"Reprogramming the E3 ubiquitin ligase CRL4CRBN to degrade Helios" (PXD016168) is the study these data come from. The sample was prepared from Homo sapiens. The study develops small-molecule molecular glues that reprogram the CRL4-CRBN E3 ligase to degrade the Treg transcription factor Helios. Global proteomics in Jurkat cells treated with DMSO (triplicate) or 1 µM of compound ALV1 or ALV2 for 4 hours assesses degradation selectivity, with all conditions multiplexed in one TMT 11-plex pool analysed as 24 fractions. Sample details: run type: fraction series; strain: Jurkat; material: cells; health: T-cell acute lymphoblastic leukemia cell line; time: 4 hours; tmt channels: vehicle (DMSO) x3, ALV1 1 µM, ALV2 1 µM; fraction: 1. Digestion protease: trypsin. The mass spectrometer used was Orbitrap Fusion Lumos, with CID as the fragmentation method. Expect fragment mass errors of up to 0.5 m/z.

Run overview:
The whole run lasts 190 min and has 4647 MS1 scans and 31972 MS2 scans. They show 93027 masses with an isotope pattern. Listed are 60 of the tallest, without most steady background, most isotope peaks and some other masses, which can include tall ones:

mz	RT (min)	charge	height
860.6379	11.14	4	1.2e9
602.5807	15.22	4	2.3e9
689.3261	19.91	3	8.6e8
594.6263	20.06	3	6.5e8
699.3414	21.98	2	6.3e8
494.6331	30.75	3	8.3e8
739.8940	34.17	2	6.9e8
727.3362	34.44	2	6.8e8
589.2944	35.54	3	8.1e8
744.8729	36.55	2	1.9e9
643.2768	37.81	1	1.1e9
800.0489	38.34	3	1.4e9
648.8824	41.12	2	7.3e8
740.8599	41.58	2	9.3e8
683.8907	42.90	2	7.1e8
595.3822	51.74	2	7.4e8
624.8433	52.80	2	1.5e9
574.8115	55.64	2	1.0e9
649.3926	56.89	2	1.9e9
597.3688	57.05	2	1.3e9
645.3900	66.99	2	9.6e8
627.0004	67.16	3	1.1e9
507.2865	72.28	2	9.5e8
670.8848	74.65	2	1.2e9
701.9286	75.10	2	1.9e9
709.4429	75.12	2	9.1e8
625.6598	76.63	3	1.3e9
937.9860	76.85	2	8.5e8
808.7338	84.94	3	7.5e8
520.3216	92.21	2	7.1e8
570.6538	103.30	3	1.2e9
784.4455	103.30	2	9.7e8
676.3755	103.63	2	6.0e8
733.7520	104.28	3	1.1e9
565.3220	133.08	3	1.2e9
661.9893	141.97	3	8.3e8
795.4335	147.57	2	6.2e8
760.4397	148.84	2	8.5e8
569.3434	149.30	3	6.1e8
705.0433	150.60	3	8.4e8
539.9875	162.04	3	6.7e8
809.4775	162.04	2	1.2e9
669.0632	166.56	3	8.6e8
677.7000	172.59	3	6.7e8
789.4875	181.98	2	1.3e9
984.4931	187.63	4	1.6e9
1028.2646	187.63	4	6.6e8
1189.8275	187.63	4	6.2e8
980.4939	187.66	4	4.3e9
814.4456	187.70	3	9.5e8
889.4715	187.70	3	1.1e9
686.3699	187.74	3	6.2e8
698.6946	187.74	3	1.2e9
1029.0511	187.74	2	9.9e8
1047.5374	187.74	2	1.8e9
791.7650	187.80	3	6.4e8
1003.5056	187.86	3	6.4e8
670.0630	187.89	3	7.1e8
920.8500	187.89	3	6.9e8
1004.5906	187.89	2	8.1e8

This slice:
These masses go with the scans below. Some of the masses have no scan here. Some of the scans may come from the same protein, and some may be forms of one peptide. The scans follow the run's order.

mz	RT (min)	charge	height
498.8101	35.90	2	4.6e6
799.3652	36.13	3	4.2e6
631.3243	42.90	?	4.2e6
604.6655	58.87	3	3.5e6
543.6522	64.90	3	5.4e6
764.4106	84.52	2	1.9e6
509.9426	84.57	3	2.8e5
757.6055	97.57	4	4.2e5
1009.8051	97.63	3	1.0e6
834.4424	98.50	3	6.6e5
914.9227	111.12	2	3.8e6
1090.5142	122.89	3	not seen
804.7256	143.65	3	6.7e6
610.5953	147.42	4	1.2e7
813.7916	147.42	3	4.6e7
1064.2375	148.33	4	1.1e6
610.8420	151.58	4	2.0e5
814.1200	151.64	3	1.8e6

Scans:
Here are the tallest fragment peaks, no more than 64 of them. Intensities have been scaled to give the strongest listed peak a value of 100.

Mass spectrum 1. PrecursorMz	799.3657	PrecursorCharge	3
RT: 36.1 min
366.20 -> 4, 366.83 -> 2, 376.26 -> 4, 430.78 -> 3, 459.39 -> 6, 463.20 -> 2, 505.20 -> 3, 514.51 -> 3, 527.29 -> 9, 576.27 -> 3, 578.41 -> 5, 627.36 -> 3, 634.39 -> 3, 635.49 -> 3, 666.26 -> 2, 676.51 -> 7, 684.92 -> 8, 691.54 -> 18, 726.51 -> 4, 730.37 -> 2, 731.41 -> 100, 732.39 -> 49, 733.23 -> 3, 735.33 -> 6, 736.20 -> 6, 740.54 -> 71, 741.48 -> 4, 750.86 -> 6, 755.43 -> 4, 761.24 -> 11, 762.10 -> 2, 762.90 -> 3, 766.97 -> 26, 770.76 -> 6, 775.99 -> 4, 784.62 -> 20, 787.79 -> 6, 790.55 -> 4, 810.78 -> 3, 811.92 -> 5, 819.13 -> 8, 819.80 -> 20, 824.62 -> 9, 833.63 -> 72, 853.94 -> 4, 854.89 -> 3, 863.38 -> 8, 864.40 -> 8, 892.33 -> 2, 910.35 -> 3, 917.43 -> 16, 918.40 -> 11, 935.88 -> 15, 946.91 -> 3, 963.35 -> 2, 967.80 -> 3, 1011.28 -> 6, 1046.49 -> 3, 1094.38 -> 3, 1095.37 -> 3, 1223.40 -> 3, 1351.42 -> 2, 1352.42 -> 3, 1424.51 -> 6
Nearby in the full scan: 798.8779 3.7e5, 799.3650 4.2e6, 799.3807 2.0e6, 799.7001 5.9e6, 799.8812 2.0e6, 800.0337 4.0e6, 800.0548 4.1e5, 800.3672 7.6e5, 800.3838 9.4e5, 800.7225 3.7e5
Peak annotations: none made
Assignment: not identified

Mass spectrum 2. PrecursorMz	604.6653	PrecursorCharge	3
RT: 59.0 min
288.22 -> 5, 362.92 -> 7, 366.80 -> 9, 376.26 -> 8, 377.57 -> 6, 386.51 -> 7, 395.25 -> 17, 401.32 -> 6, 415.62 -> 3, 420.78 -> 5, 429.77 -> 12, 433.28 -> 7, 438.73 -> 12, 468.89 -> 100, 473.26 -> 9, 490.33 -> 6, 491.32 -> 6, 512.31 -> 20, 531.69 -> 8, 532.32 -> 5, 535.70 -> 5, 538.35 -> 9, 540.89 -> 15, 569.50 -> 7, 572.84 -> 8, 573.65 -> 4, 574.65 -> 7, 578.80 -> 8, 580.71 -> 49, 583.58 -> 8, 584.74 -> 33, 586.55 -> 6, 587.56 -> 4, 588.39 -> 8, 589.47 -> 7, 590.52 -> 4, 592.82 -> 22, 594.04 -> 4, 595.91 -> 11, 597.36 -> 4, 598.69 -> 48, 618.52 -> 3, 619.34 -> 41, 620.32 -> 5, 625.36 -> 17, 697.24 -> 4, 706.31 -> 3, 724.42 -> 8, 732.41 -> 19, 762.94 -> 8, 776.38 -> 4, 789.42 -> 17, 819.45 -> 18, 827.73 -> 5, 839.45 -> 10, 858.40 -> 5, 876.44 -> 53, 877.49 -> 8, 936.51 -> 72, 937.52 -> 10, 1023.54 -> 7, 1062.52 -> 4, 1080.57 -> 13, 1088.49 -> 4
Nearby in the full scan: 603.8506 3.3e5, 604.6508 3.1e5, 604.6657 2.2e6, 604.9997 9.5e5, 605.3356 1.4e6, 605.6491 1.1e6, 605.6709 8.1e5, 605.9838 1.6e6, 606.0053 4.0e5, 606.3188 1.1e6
Peak annotations: 288.22 = y2, 366.80 = b5(2+), 376.26 = a2, 395.25 = b6(2+), 401.32 = y3, 429.77 = b7-18(2+), 438.73 = b7(2+), 468.89 = y8(2+), 473.26 = b3-18, 512.31 = y9(2+), 538.35 = y4, 540.89 = y10(2+), 588.39 = y11-18(2+), 597.36 = y11(2+), 598.69 = p-18(3+), 619.34 = b4, 620.32 = b4+i, 625.36 = y5, 724.42 = y6, 732.41 = b5, 762.94 = b13(2+), 789.42 = b6, 819.45 = b14(2+), 839.45 = y7, 858.40 = b7-18, 876.44 = b7, 877.49 = b7+i, 936.51 = y8, 937.52 = y8+i, 1023.54 = y9, 1062.52 = y10-18, 1080.57 = y10, 1088.49 = b9
Assignment: (tmt)-SSSQLGSPDVSHLIR
Confidence: 99%
Source protein: Protein TANC2 (TANC2, Q9HCD6)

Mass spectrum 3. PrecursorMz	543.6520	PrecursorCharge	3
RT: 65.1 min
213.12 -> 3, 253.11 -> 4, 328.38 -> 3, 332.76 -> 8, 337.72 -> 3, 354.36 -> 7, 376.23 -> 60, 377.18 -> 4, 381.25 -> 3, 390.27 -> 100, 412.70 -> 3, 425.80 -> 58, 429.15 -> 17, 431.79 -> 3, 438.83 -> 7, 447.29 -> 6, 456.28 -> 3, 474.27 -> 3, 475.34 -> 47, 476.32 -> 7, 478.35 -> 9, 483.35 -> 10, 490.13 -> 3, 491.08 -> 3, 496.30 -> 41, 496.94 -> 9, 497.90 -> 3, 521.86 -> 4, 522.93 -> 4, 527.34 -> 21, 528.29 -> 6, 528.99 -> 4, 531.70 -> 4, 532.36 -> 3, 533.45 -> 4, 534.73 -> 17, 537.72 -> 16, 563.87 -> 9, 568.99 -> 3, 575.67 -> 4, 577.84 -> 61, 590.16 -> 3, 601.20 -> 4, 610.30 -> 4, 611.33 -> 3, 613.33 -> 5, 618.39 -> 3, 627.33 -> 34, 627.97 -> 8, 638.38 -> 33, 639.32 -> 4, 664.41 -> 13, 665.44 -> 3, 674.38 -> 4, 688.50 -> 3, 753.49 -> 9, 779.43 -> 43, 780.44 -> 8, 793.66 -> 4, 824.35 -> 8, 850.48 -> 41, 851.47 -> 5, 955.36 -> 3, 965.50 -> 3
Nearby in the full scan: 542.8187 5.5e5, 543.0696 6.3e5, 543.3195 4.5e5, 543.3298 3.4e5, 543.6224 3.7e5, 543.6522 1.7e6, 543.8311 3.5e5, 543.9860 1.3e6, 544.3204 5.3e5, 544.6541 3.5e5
Peak annotations: 332.76 = b4(2+), 376.23 = y1, 390.27 = b5(2+), 425.80 = y5(2+), 438.83 = b6(2+), 456.28 = b2, 475.34 = y2, 476.32 = y2+i, 483.35 = y6(2+), 496.30 = b7(2+), 527.34 = b3, 528.29 = b3+i, 537.72 = p-18(3+), 577.84 = b8(2+), 627.33 = b9(2+), 638.38 = y3, 639.32 = y3+i, 664.41 = b4, 665.44 = b4+i, 753.49 = y4, 779.43 = b5, 780.44 = b5+i, 850.48 = y5, 851.47 = y5+i, 965.50 = y6
Assignment: (tmt)-LLAHDPDYVK(tmt)
Confidence: 99%
Source protein: Sister chromatid cohesion protein PDS5 homolog B (PDS5B, Q9NTI5)

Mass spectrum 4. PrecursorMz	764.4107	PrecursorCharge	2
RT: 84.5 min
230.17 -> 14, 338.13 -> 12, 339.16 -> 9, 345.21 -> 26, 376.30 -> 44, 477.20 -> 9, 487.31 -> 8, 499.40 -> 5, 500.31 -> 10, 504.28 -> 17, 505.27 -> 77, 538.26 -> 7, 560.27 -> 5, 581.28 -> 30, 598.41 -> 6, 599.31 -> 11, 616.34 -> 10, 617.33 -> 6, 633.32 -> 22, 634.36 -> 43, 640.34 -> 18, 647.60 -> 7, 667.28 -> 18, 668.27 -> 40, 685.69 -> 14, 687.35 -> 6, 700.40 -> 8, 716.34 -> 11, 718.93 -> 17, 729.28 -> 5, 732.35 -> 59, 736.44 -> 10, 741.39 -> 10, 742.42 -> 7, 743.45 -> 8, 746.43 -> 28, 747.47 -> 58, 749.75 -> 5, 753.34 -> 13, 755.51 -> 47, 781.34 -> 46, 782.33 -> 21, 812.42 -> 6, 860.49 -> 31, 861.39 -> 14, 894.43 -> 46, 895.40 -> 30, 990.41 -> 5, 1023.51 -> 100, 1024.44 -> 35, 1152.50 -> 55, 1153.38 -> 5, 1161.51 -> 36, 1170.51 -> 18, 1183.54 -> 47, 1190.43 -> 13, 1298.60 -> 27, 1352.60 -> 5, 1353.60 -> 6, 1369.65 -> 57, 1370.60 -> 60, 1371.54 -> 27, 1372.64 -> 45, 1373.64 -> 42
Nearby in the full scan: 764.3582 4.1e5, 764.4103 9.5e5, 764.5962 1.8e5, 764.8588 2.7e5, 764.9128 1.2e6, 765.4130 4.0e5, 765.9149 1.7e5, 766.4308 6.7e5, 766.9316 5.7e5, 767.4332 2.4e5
Peak annotations: 345.21 = b1, 376.30 = y1, 477.20 = a2, 505.27 = y2, 616.34 = y3-18, 634.36 = y3, 640.34 = a3, 668.27 = b3, 729.28 = y4-18, 747.47 = y4, 753.34 = a4, 755.51 = p-18(2+), 781.34 = b4, 782.33 = b4+i, 860.49 = y5, 861.39 = y5+i, 894.43 = b5, 895.40 = b5+i, 1023.51 = y6 or b6, 1152.50 = b7, 1153.38 = b7+i, 1183.54 = y7
Assignment: (tmt)-DC(cam)YLLEEK(tmt)
Confidence: 99%
Source protein: Afadin- and alpha-actinin-binding protein (SSX2IP, Q9Y2D8)

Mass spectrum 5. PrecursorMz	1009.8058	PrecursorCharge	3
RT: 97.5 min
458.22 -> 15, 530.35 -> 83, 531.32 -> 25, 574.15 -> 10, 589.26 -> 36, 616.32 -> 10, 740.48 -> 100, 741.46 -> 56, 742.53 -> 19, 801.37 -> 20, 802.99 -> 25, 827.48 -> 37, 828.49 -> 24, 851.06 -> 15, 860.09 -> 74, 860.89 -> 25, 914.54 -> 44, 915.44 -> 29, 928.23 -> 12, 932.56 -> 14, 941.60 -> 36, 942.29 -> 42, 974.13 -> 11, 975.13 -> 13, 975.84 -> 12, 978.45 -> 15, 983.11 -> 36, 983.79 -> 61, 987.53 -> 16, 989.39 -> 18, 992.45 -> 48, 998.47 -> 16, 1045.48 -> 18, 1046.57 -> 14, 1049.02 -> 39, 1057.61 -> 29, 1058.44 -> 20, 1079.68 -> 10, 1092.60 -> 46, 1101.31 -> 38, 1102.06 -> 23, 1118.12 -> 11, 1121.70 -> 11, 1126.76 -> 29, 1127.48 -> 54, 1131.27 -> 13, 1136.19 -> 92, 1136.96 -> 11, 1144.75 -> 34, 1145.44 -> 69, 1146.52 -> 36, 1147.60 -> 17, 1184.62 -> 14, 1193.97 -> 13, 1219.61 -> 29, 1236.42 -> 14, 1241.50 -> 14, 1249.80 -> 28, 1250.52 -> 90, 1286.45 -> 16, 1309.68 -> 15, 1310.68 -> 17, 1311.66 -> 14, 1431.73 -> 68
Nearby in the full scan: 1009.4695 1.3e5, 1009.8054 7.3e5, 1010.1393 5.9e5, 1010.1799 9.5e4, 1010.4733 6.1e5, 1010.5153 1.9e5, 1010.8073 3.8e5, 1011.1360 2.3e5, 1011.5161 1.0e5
Peak annotations: 458.22 = b2, 530.35 = y3, 531.32 = y3+i, 616.32 = b9(2+), 740.48 = y5, 741.46 = y5+i, 827.48 = y6, 828.49 = y6+i, 860.09 = b13(2+), 914.54 = y7, 915.44 = y7+i, 932.56 = b14-18(2+), 941.60 = b14(2+), 942.29 = y15(2+), 983.11 = b15-18(2+), 989.39 = b7-18, 1045.48 = y8, 1046.57 = y8+i, 1057.61 = b16(2+), 1101.31 = b17(2+), 1144.75 = b18(2+), 1249.80 = b20(2+), 1309.68 = y10
Assignment: (tmt)-LDSSEMDHSENEDYTMSSPLPGK(tmt)
Confidence: 90%
Source protein: Sister chromatid cohesion protein PDS5 homolog B (PDS5B, Q9NTI5)

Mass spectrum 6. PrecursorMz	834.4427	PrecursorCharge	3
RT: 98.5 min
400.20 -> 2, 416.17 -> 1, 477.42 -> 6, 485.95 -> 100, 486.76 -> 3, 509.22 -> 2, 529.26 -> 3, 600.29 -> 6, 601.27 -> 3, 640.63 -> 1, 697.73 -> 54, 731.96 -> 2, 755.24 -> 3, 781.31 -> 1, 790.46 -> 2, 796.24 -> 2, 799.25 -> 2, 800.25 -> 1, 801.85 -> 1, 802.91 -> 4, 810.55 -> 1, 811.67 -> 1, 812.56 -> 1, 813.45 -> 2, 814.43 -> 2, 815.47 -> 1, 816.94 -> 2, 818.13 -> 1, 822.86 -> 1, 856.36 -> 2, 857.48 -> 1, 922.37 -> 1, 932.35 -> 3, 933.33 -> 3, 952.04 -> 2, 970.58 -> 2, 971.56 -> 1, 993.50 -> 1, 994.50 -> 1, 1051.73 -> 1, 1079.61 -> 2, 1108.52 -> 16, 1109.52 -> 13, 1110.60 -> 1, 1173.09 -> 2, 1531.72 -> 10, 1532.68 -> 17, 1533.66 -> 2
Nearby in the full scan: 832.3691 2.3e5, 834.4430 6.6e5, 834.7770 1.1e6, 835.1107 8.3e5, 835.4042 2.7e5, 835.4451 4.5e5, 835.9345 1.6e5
Peak annotations: 485.95 = y8(2+), 529.26 = b3, 600.29 = b4, 601.27 = b4+i, 697.73 = y13(2+), 755.24 = y14(2+), 1108.52 = b9, 1109.52 = b9+i, 1531.72 = b14
Assignment: (tmt)-DALAPPQAN(deam)GGPPDPGFLRPQR
Confidence: 90%
Source protein: Myotubularin-related protein 5 (SBF1, O95248)

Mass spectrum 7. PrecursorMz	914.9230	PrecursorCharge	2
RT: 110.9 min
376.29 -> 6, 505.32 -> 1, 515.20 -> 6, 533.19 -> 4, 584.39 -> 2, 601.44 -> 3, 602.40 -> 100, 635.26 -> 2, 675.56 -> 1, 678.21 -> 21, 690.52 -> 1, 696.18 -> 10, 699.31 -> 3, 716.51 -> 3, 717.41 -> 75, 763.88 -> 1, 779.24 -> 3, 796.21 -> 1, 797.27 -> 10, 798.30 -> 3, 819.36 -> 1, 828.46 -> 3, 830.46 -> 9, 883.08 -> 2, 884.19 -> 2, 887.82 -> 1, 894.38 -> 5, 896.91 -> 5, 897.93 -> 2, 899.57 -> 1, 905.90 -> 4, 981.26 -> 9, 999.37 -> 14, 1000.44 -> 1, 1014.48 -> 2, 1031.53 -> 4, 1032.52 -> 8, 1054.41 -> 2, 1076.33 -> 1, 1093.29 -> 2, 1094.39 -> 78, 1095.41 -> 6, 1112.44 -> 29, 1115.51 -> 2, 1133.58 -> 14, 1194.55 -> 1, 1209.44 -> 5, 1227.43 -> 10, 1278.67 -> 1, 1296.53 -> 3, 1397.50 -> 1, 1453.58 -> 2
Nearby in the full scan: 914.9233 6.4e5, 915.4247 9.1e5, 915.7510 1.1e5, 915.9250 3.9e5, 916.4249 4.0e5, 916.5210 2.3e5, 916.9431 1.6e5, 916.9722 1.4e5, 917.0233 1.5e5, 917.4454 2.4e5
Peak annotations: 376.29 = y1, 505.32 = y2, 515.20 = b4-18, 533.19 = b4, 584.39 = y3-18, 602.40 = y3, 678.21 = b5-18, 696.18 = b5, 717.41 = y4, 779.24 = b6-18, 797.27 = b6, 798.30 = b6+i, 828.46 = y12(2+), 830.46 = y5, 894.38 = b7-18, 905.90 = p-18(2+), 981.26 = b8-18, 999.37 = b8, 1000.44 = b8+i, 1014.48 = y7-18, 1032.52 = y7, 1094.39 = b9-18, 1112.44 = b9, 1115.51 = y8-18, 1133.58 = y8, 1209.44 = b10-18, 1227.43 = b10, 1278.67 = y9-18, 1453.58 = b12
Assignment: (ac)-MEETYTDSLDPEK(tmt)
Confidence: 99%
Source protein: Gametocyte-specific factor 1 (GTSF1, Q8WW33)

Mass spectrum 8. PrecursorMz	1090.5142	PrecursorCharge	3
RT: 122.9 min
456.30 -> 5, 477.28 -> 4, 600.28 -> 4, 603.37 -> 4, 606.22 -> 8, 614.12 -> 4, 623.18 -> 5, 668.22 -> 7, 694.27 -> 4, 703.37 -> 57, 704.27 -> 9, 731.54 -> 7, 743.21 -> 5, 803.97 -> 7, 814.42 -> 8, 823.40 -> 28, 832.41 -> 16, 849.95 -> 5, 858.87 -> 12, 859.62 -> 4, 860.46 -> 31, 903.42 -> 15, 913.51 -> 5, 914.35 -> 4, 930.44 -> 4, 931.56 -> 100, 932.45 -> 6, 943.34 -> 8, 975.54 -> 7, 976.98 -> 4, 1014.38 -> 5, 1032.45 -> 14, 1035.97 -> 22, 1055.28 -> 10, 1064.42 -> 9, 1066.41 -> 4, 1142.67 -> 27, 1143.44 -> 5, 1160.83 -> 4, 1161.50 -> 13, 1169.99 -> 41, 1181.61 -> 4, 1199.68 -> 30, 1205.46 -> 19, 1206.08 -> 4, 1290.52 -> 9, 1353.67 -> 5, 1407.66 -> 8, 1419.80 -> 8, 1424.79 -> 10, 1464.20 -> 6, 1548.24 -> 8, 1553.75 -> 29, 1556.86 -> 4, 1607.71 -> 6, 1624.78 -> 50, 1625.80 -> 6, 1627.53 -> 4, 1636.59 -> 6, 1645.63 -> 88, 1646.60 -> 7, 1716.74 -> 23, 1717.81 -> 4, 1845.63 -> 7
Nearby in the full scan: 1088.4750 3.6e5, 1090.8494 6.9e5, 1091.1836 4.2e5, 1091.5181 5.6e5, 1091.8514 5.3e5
Peak annotations: 456.30 = b2, 603.37 = b3, 606.22 = y4, 703.37 = y5, 704.27 = y5+i, 731.54 = b4, 823.40 = y13(2+), 832.41 = y6, 849.95 = y14-18(2+), 858.87 = y14(2+), 860.46 = b5, 903.42 = y7, 913.51 = b6-18, 931.56 = b6, 932.45 = b6+i, 1014.38 = y8-18, 1032.45 = y8, 1035.97 = y18(2+), 1055.28 = b18(2+), 1064.42 = y19(2+), 1142.67 = b8, 1161.50 = y9, 1169.99 = y21(2+), 1181.61 = b9-18, 1199.68 = b9, 1205.46 = y22(2+), 1290.52 = y10, 1353.67 = b11, 1407.66 = y25(2+), 1424.79 = b12, 1464.20 = y26(2+), 1548.24 = b26(2+), 1553.75 = b13, 1624.78 = b14, 1625.80 = b14+i, 1645.63 = y13, 1646.60 = y13+i, 1716.74 = y14, 1717.81 = y14+i, 1845.63 = y15
Assignment: (tmt)-ILFQEAPNGPGAEAPEEEEEAEPYMHR
Confidence: 99%
Source protein: Serine/threonine-protein kinase TAO2 (TAOK2, Q9UL54)

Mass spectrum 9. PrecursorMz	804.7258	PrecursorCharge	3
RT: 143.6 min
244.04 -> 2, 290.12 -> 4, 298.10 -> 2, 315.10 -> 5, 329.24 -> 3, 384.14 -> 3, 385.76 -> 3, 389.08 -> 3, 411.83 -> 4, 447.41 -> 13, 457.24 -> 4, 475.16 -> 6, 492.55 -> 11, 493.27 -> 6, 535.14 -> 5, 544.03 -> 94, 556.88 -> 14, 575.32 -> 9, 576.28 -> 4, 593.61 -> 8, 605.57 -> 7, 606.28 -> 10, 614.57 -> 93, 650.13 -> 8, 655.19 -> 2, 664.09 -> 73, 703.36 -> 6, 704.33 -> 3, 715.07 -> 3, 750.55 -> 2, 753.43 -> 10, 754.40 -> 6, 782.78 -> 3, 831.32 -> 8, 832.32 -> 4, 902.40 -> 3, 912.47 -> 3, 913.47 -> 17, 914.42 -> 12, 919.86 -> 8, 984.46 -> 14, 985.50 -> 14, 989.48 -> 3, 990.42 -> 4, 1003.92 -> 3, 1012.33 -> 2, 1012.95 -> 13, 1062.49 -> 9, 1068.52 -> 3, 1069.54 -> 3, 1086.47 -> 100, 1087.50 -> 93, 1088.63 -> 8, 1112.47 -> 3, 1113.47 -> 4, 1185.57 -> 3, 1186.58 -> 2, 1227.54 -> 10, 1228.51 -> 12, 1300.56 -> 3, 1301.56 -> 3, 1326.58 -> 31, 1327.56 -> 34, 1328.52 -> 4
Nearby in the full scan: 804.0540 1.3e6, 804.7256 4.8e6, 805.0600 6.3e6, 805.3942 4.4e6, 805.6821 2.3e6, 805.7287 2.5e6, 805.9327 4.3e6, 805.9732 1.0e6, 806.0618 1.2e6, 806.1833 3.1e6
Peak annotations: 290.12 = y2, 329.24 = b1, 389.08 = y3, 544.03 = y9(2+), 556.88 = b7(2+), 575.32 = y4, 576.28 = y4+i, 593.61 = y10(2+), 606.28 = b3, 664.09 = b9(2+), 703.36 = y5, 704.33 = y5+i, 715.07 = y12(2+), 750.55 = y13(2+), 753.43 = b4, 754.40 = b4+i, 831.32 = y6, 832.32 = y6+i, 902.40 = y7, 913.47 = b5, 914.42 = b5+i, 984.46 = b6, 989.48 = y8, 1012.95 = b15(2+), 1062.49 = b16(2+), 1068.52 = y9-18, 1086.47 = y9, 1112.47 = b7, 1185.57 = y10, 1186.58 = y10+i, 1227.54 = b8, 1300.56 = y11, 1326.58 = b9
Assignment: (tmt)-VYNFC(cam)AQDVPSAQQWVDR
Confidence: 99%
Source protein: Myotubularin-related protein 5 (SBF1, O95248)

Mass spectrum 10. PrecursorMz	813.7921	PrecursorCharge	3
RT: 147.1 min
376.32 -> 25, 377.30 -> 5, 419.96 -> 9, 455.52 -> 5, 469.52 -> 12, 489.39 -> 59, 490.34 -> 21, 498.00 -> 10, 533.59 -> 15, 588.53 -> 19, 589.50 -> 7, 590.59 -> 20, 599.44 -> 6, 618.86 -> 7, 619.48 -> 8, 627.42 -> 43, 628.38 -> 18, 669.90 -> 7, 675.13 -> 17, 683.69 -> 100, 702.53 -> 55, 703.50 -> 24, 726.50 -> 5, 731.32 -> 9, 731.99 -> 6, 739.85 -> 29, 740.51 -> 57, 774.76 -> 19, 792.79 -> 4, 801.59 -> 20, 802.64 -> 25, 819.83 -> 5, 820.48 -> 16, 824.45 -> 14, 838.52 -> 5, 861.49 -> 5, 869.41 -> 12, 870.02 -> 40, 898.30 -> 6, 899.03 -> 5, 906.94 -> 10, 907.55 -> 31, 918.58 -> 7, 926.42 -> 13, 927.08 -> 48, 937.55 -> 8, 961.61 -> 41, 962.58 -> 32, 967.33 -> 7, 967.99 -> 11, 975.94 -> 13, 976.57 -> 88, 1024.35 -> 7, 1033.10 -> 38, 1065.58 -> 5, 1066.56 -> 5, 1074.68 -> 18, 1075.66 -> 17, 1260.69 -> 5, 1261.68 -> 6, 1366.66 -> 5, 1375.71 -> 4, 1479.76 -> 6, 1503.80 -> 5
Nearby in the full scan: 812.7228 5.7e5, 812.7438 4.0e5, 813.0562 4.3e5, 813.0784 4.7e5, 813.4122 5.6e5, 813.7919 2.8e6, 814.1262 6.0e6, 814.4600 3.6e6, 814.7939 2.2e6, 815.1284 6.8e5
Peak annotations: 376.32 = y1, 377.30 = y1+i, 419.96 = b5(2+), 469.52 = b6(2+), 489.39 = y2, 498.00 = b7(2+), 533.59 = b8(2+), 588.53 = y3, 589.50 = y3+i, 590.59 = b9(2+), 599.44 = a3, 618.86 = b10(2+), 627.42 = b3, 628.38 = b3+i, 683.69 = b11(2+), 702.53 = y4, 703.50 = y4+i, 739.85 = b12(2+), 801.59 = y5, 819.83 = b13(2+), 838.52 = b5, 869.41 = b14(2+), 906.94 = y15(2+), 926.42 = b15(2+), 937.55 = b6, 961.61 = y6, 975.94 = b16(2+) or y16(2+), 1065.58 = b8, 1074.68 = y7, 1260.69 = y9
Assignment: (tmt)-IFHPNVGANGEIC(cam)VNVLK(tmt)
Confidence: 99%
Source protein: Ubiquitin-conjugating enzyme E2 S (UBE2S, Q16763)

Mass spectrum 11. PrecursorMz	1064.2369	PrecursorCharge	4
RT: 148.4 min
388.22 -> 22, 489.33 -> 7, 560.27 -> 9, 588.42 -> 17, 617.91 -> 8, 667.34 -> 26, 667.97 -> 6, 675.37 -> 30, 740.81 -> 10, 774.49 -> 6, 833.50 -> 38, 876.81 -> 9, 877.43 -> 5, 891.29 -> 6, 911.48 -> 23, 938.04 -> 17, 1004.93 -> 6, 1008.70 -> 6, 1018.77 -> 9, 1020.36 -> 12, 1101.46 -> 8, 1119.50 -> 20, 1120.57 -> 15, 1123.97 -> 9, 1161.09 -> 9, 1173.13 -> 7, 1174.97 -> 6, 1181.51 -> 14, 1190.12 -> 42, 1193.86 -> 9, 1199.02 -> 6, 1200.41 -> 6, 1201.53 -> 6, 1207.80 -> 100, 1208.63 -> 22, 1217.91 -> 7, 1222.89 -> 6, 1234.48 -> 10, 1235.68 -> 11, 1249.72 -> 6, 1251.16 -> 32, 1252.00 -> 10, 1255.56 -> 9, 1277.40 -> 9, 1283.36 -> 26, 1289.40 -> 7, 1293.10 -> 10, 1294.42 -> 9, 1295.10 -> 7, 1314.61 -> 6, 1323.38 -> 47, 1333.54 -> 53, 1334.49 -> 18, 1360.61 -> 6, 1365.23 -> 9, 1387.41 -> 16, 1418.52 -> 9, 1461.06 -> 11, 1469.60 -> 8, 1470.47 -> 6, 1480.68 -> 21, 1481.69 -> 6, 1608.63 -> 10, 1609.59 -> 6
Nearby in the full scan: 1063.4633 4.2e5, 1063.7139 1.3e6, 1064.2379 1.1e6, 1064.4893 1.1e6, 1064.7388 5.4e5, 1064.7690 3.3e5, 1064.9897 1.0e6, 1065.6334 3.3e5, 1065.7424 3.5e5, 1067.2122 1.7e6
Peak annotations: 388.22 = y3, 560.27 = a3, 588.42 = y5, 617.91 = b9(2+), 667.34 = b10(2+), 675.37 = y6, 740.81 = b11(2+), 774.49 = y7, 833.50 = b13(2+), 891.29 = b6, 938.04 = y16(2+), 1020.36 = b7, 1101.46 = b8-18, 1119.50 = b8, 1120.57 = b8+i, 1181.51 = b20-18(2+) or b20-17(2+), 1190.12 = b20(2+), 1207.80 = y21(2+), 1234.48 = b9, 1251.16 = y22(2+), 1323.38 = y24(2+), 1333.54 = b10, 1334.49 = b10+i, 1387.41 = y25(2+), 1461.06 = y26(2+), 1480.68 = b11, 1481.69 = b11+i, 1608.63 = b12, 1609.59 = b12+i
Assignment: (tmt)-ENDSSEEVDVFQGSSPVDDIPQEETEEEEVSTVNVR as its M+1 isotope
Confidence: 90%
Source protein: Sister chromatid cohesion protein PDS5 homolog B (PDS5B, Q9NTI5)

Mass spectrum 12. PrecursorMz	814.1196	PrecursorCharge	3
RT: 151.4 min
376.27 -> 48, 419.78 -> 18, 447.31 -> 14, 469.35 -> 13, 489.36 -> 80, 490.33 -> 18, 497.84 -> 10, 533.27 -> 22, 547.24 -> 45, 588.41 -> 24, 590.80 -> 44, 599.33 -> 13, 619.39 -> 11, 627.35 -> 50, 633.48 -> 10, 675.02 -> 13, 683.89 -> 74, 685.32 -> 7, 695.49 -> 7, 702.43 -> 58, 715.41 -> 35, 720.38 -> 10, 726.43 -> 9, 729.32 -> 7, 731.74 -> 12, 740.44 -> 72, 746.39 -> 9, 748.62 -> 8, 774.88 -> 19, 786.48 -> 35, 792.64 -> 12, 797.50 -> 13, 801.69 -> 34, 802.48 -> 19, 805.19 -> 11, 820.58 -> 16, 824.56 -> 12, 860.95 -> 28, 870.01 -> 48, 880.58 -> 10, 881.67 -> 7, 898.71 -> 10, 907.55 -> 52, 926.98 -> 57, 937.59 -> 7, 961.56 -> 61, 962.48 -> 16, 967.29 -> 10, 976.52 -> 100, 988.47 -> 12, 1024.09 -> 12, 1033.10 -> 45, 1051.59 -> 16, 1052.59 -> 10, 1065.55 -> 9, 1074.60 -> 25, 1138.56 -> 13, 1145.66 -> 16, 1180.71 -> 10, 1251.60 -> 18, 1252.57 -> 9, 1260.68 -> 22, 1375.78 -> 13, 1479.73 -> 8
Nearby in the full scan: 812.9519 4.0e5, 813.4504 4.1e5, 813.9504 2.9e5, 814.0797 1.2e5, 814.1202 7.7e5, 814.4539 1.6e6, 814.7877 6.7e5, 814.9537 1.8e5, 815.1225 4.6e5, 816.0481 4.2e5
Relative to scan 10, this peptide measures about 0.98 Da heavier. Shared peaks include scan 10's b11(2+), y1, y2, y3, y4, y6, y7 and y9.
Peak annotations: 376.27 = y1, 419.78 = b5(2+), 469.35 = b6(2+), 489.36 = y2, 497.84 = b7(2+), 533.27 = b8(2+), 588.41 = y3, 590.80 = b9(2+), 599.33 = a3, 619.39 = b10(2+), 627.35 = b3, 675.02 = b11-18(2+), 683.89 = b11(2+), 685.32 = y4-17, 702.43 = y4, 740.44 = b12(2+), 801.69 = y5 or y13(2+), 820.58 = b13(2+), 860.95 = b14-18(2+), 870.01 = b14(2+), 907.55 = y15(2+), 926.98 = b15(2+), 937.59 = b6, 961.56 = y6, 962.48 = y6+i, 1024.09 = b17-18(2+), 1033.10 = b17(2+), 1065.55 = b8, 1074.60 = y7, 1180.71 = b9, 1260.68 = y9, 1375.78 = y10, 1479.73 = b12
Assignment: (tmt)-IFHPNVGAN(deam)GEIC(cam)VNVLK(tmt)
Confidence: 99%
Source protein: Ubiquitin-conjugating enzyme E2 S (UBE2S, Q16763)

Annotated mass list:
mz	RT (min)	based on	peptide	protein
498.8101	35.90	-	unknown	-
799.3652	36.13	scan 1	unknown	-
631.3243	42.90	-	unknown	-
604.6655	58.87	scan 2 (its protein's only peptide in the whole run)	(tmt)-SSSQLGSPDVSHLIR	TANC2 (rests on one peptide)
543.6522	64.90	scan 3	(tmt)-LLAHDPDYVK(tmt)	PDS5B
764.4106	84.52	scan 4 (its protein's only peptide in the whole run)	(tmt)-DC(cam)YLLEEK(tmt)	SSX2IP (rests on one peptide)
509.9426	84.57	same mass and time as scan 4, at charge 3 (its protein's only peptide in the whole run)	(tmt)-DC(cam)YLLEEK(tmt)	SSX2IP (rests on one peptide)
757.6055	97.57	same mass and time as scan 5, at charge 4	(tmt)-LDSSEMDHSENEDYTMSSPLPGK(tmt)	PDS5B
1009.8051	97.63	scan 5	(tmt)-LDSSEMDHSENEDYTMSSPLPGK(tmt)	PDS5B
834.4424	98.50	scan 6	(tmt)-DALAPPQAN(deam)GGPPDPGFLRPQR	SBF1
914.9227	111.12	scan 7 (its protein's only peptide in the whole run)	(ac)-MEETYTDSLDPEK(tmt)	GTSF1 (rests on one peptide)
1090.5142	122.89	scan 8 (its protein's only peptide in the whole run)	(tmt)-ILFQEAPNGPGAEAPEEEEEAEPYMHR	TAOK2 (rests on one peptide)
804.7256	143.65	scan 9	(tmt)-VYNFC(cam)AQDVPSAQQWVDR	SBF1
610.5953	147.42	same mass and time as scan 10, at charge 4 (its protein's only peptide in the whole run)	(tmt)-IFHPNVGANGEIC(cam)VNVLK(tmt)	UBE2S (rests on one peptide)
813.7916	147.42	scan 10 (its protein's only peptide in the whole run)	(tmt)-IFHPNVGANGEIC(cam)VNVLK(tmt)	UBE2S (rests on one peptide)
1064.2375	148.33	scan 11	(tmt)-ENDSSEEVDVFQGSSPVDDIPQEETEEEEVSTVNVR as its M+1 isotope	PDS5B
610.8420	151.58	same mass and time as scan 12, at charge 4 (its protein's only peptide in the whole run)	(tmt)-IFHPNVGAN(deam)GEIC(cam)VNVLK(tmt)	UBE2S (rests on one peptide)
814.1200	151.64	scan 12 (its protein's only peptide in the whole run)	(tmt)-IFHPNVGAN(deam)GEIC(cam)VNVLK(tmt)	UBE2S (rests on one peptide)

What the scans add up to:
- Scans 3, 5 and 11: 3 peptides of Sister chromatid cohesion protein PDS5 homolog B (PDS5B, Q9NTI5). These scans cover residues 998-1007, 1174-1196 and 1403-1438 of its 1447 residues.
- Scans 6 and 9: 2 peptides of Myotubularin-related protein 5 (SBF1, O95248). These scans cover residues 1303-1324 and 1843-1860 of its 1868 residues.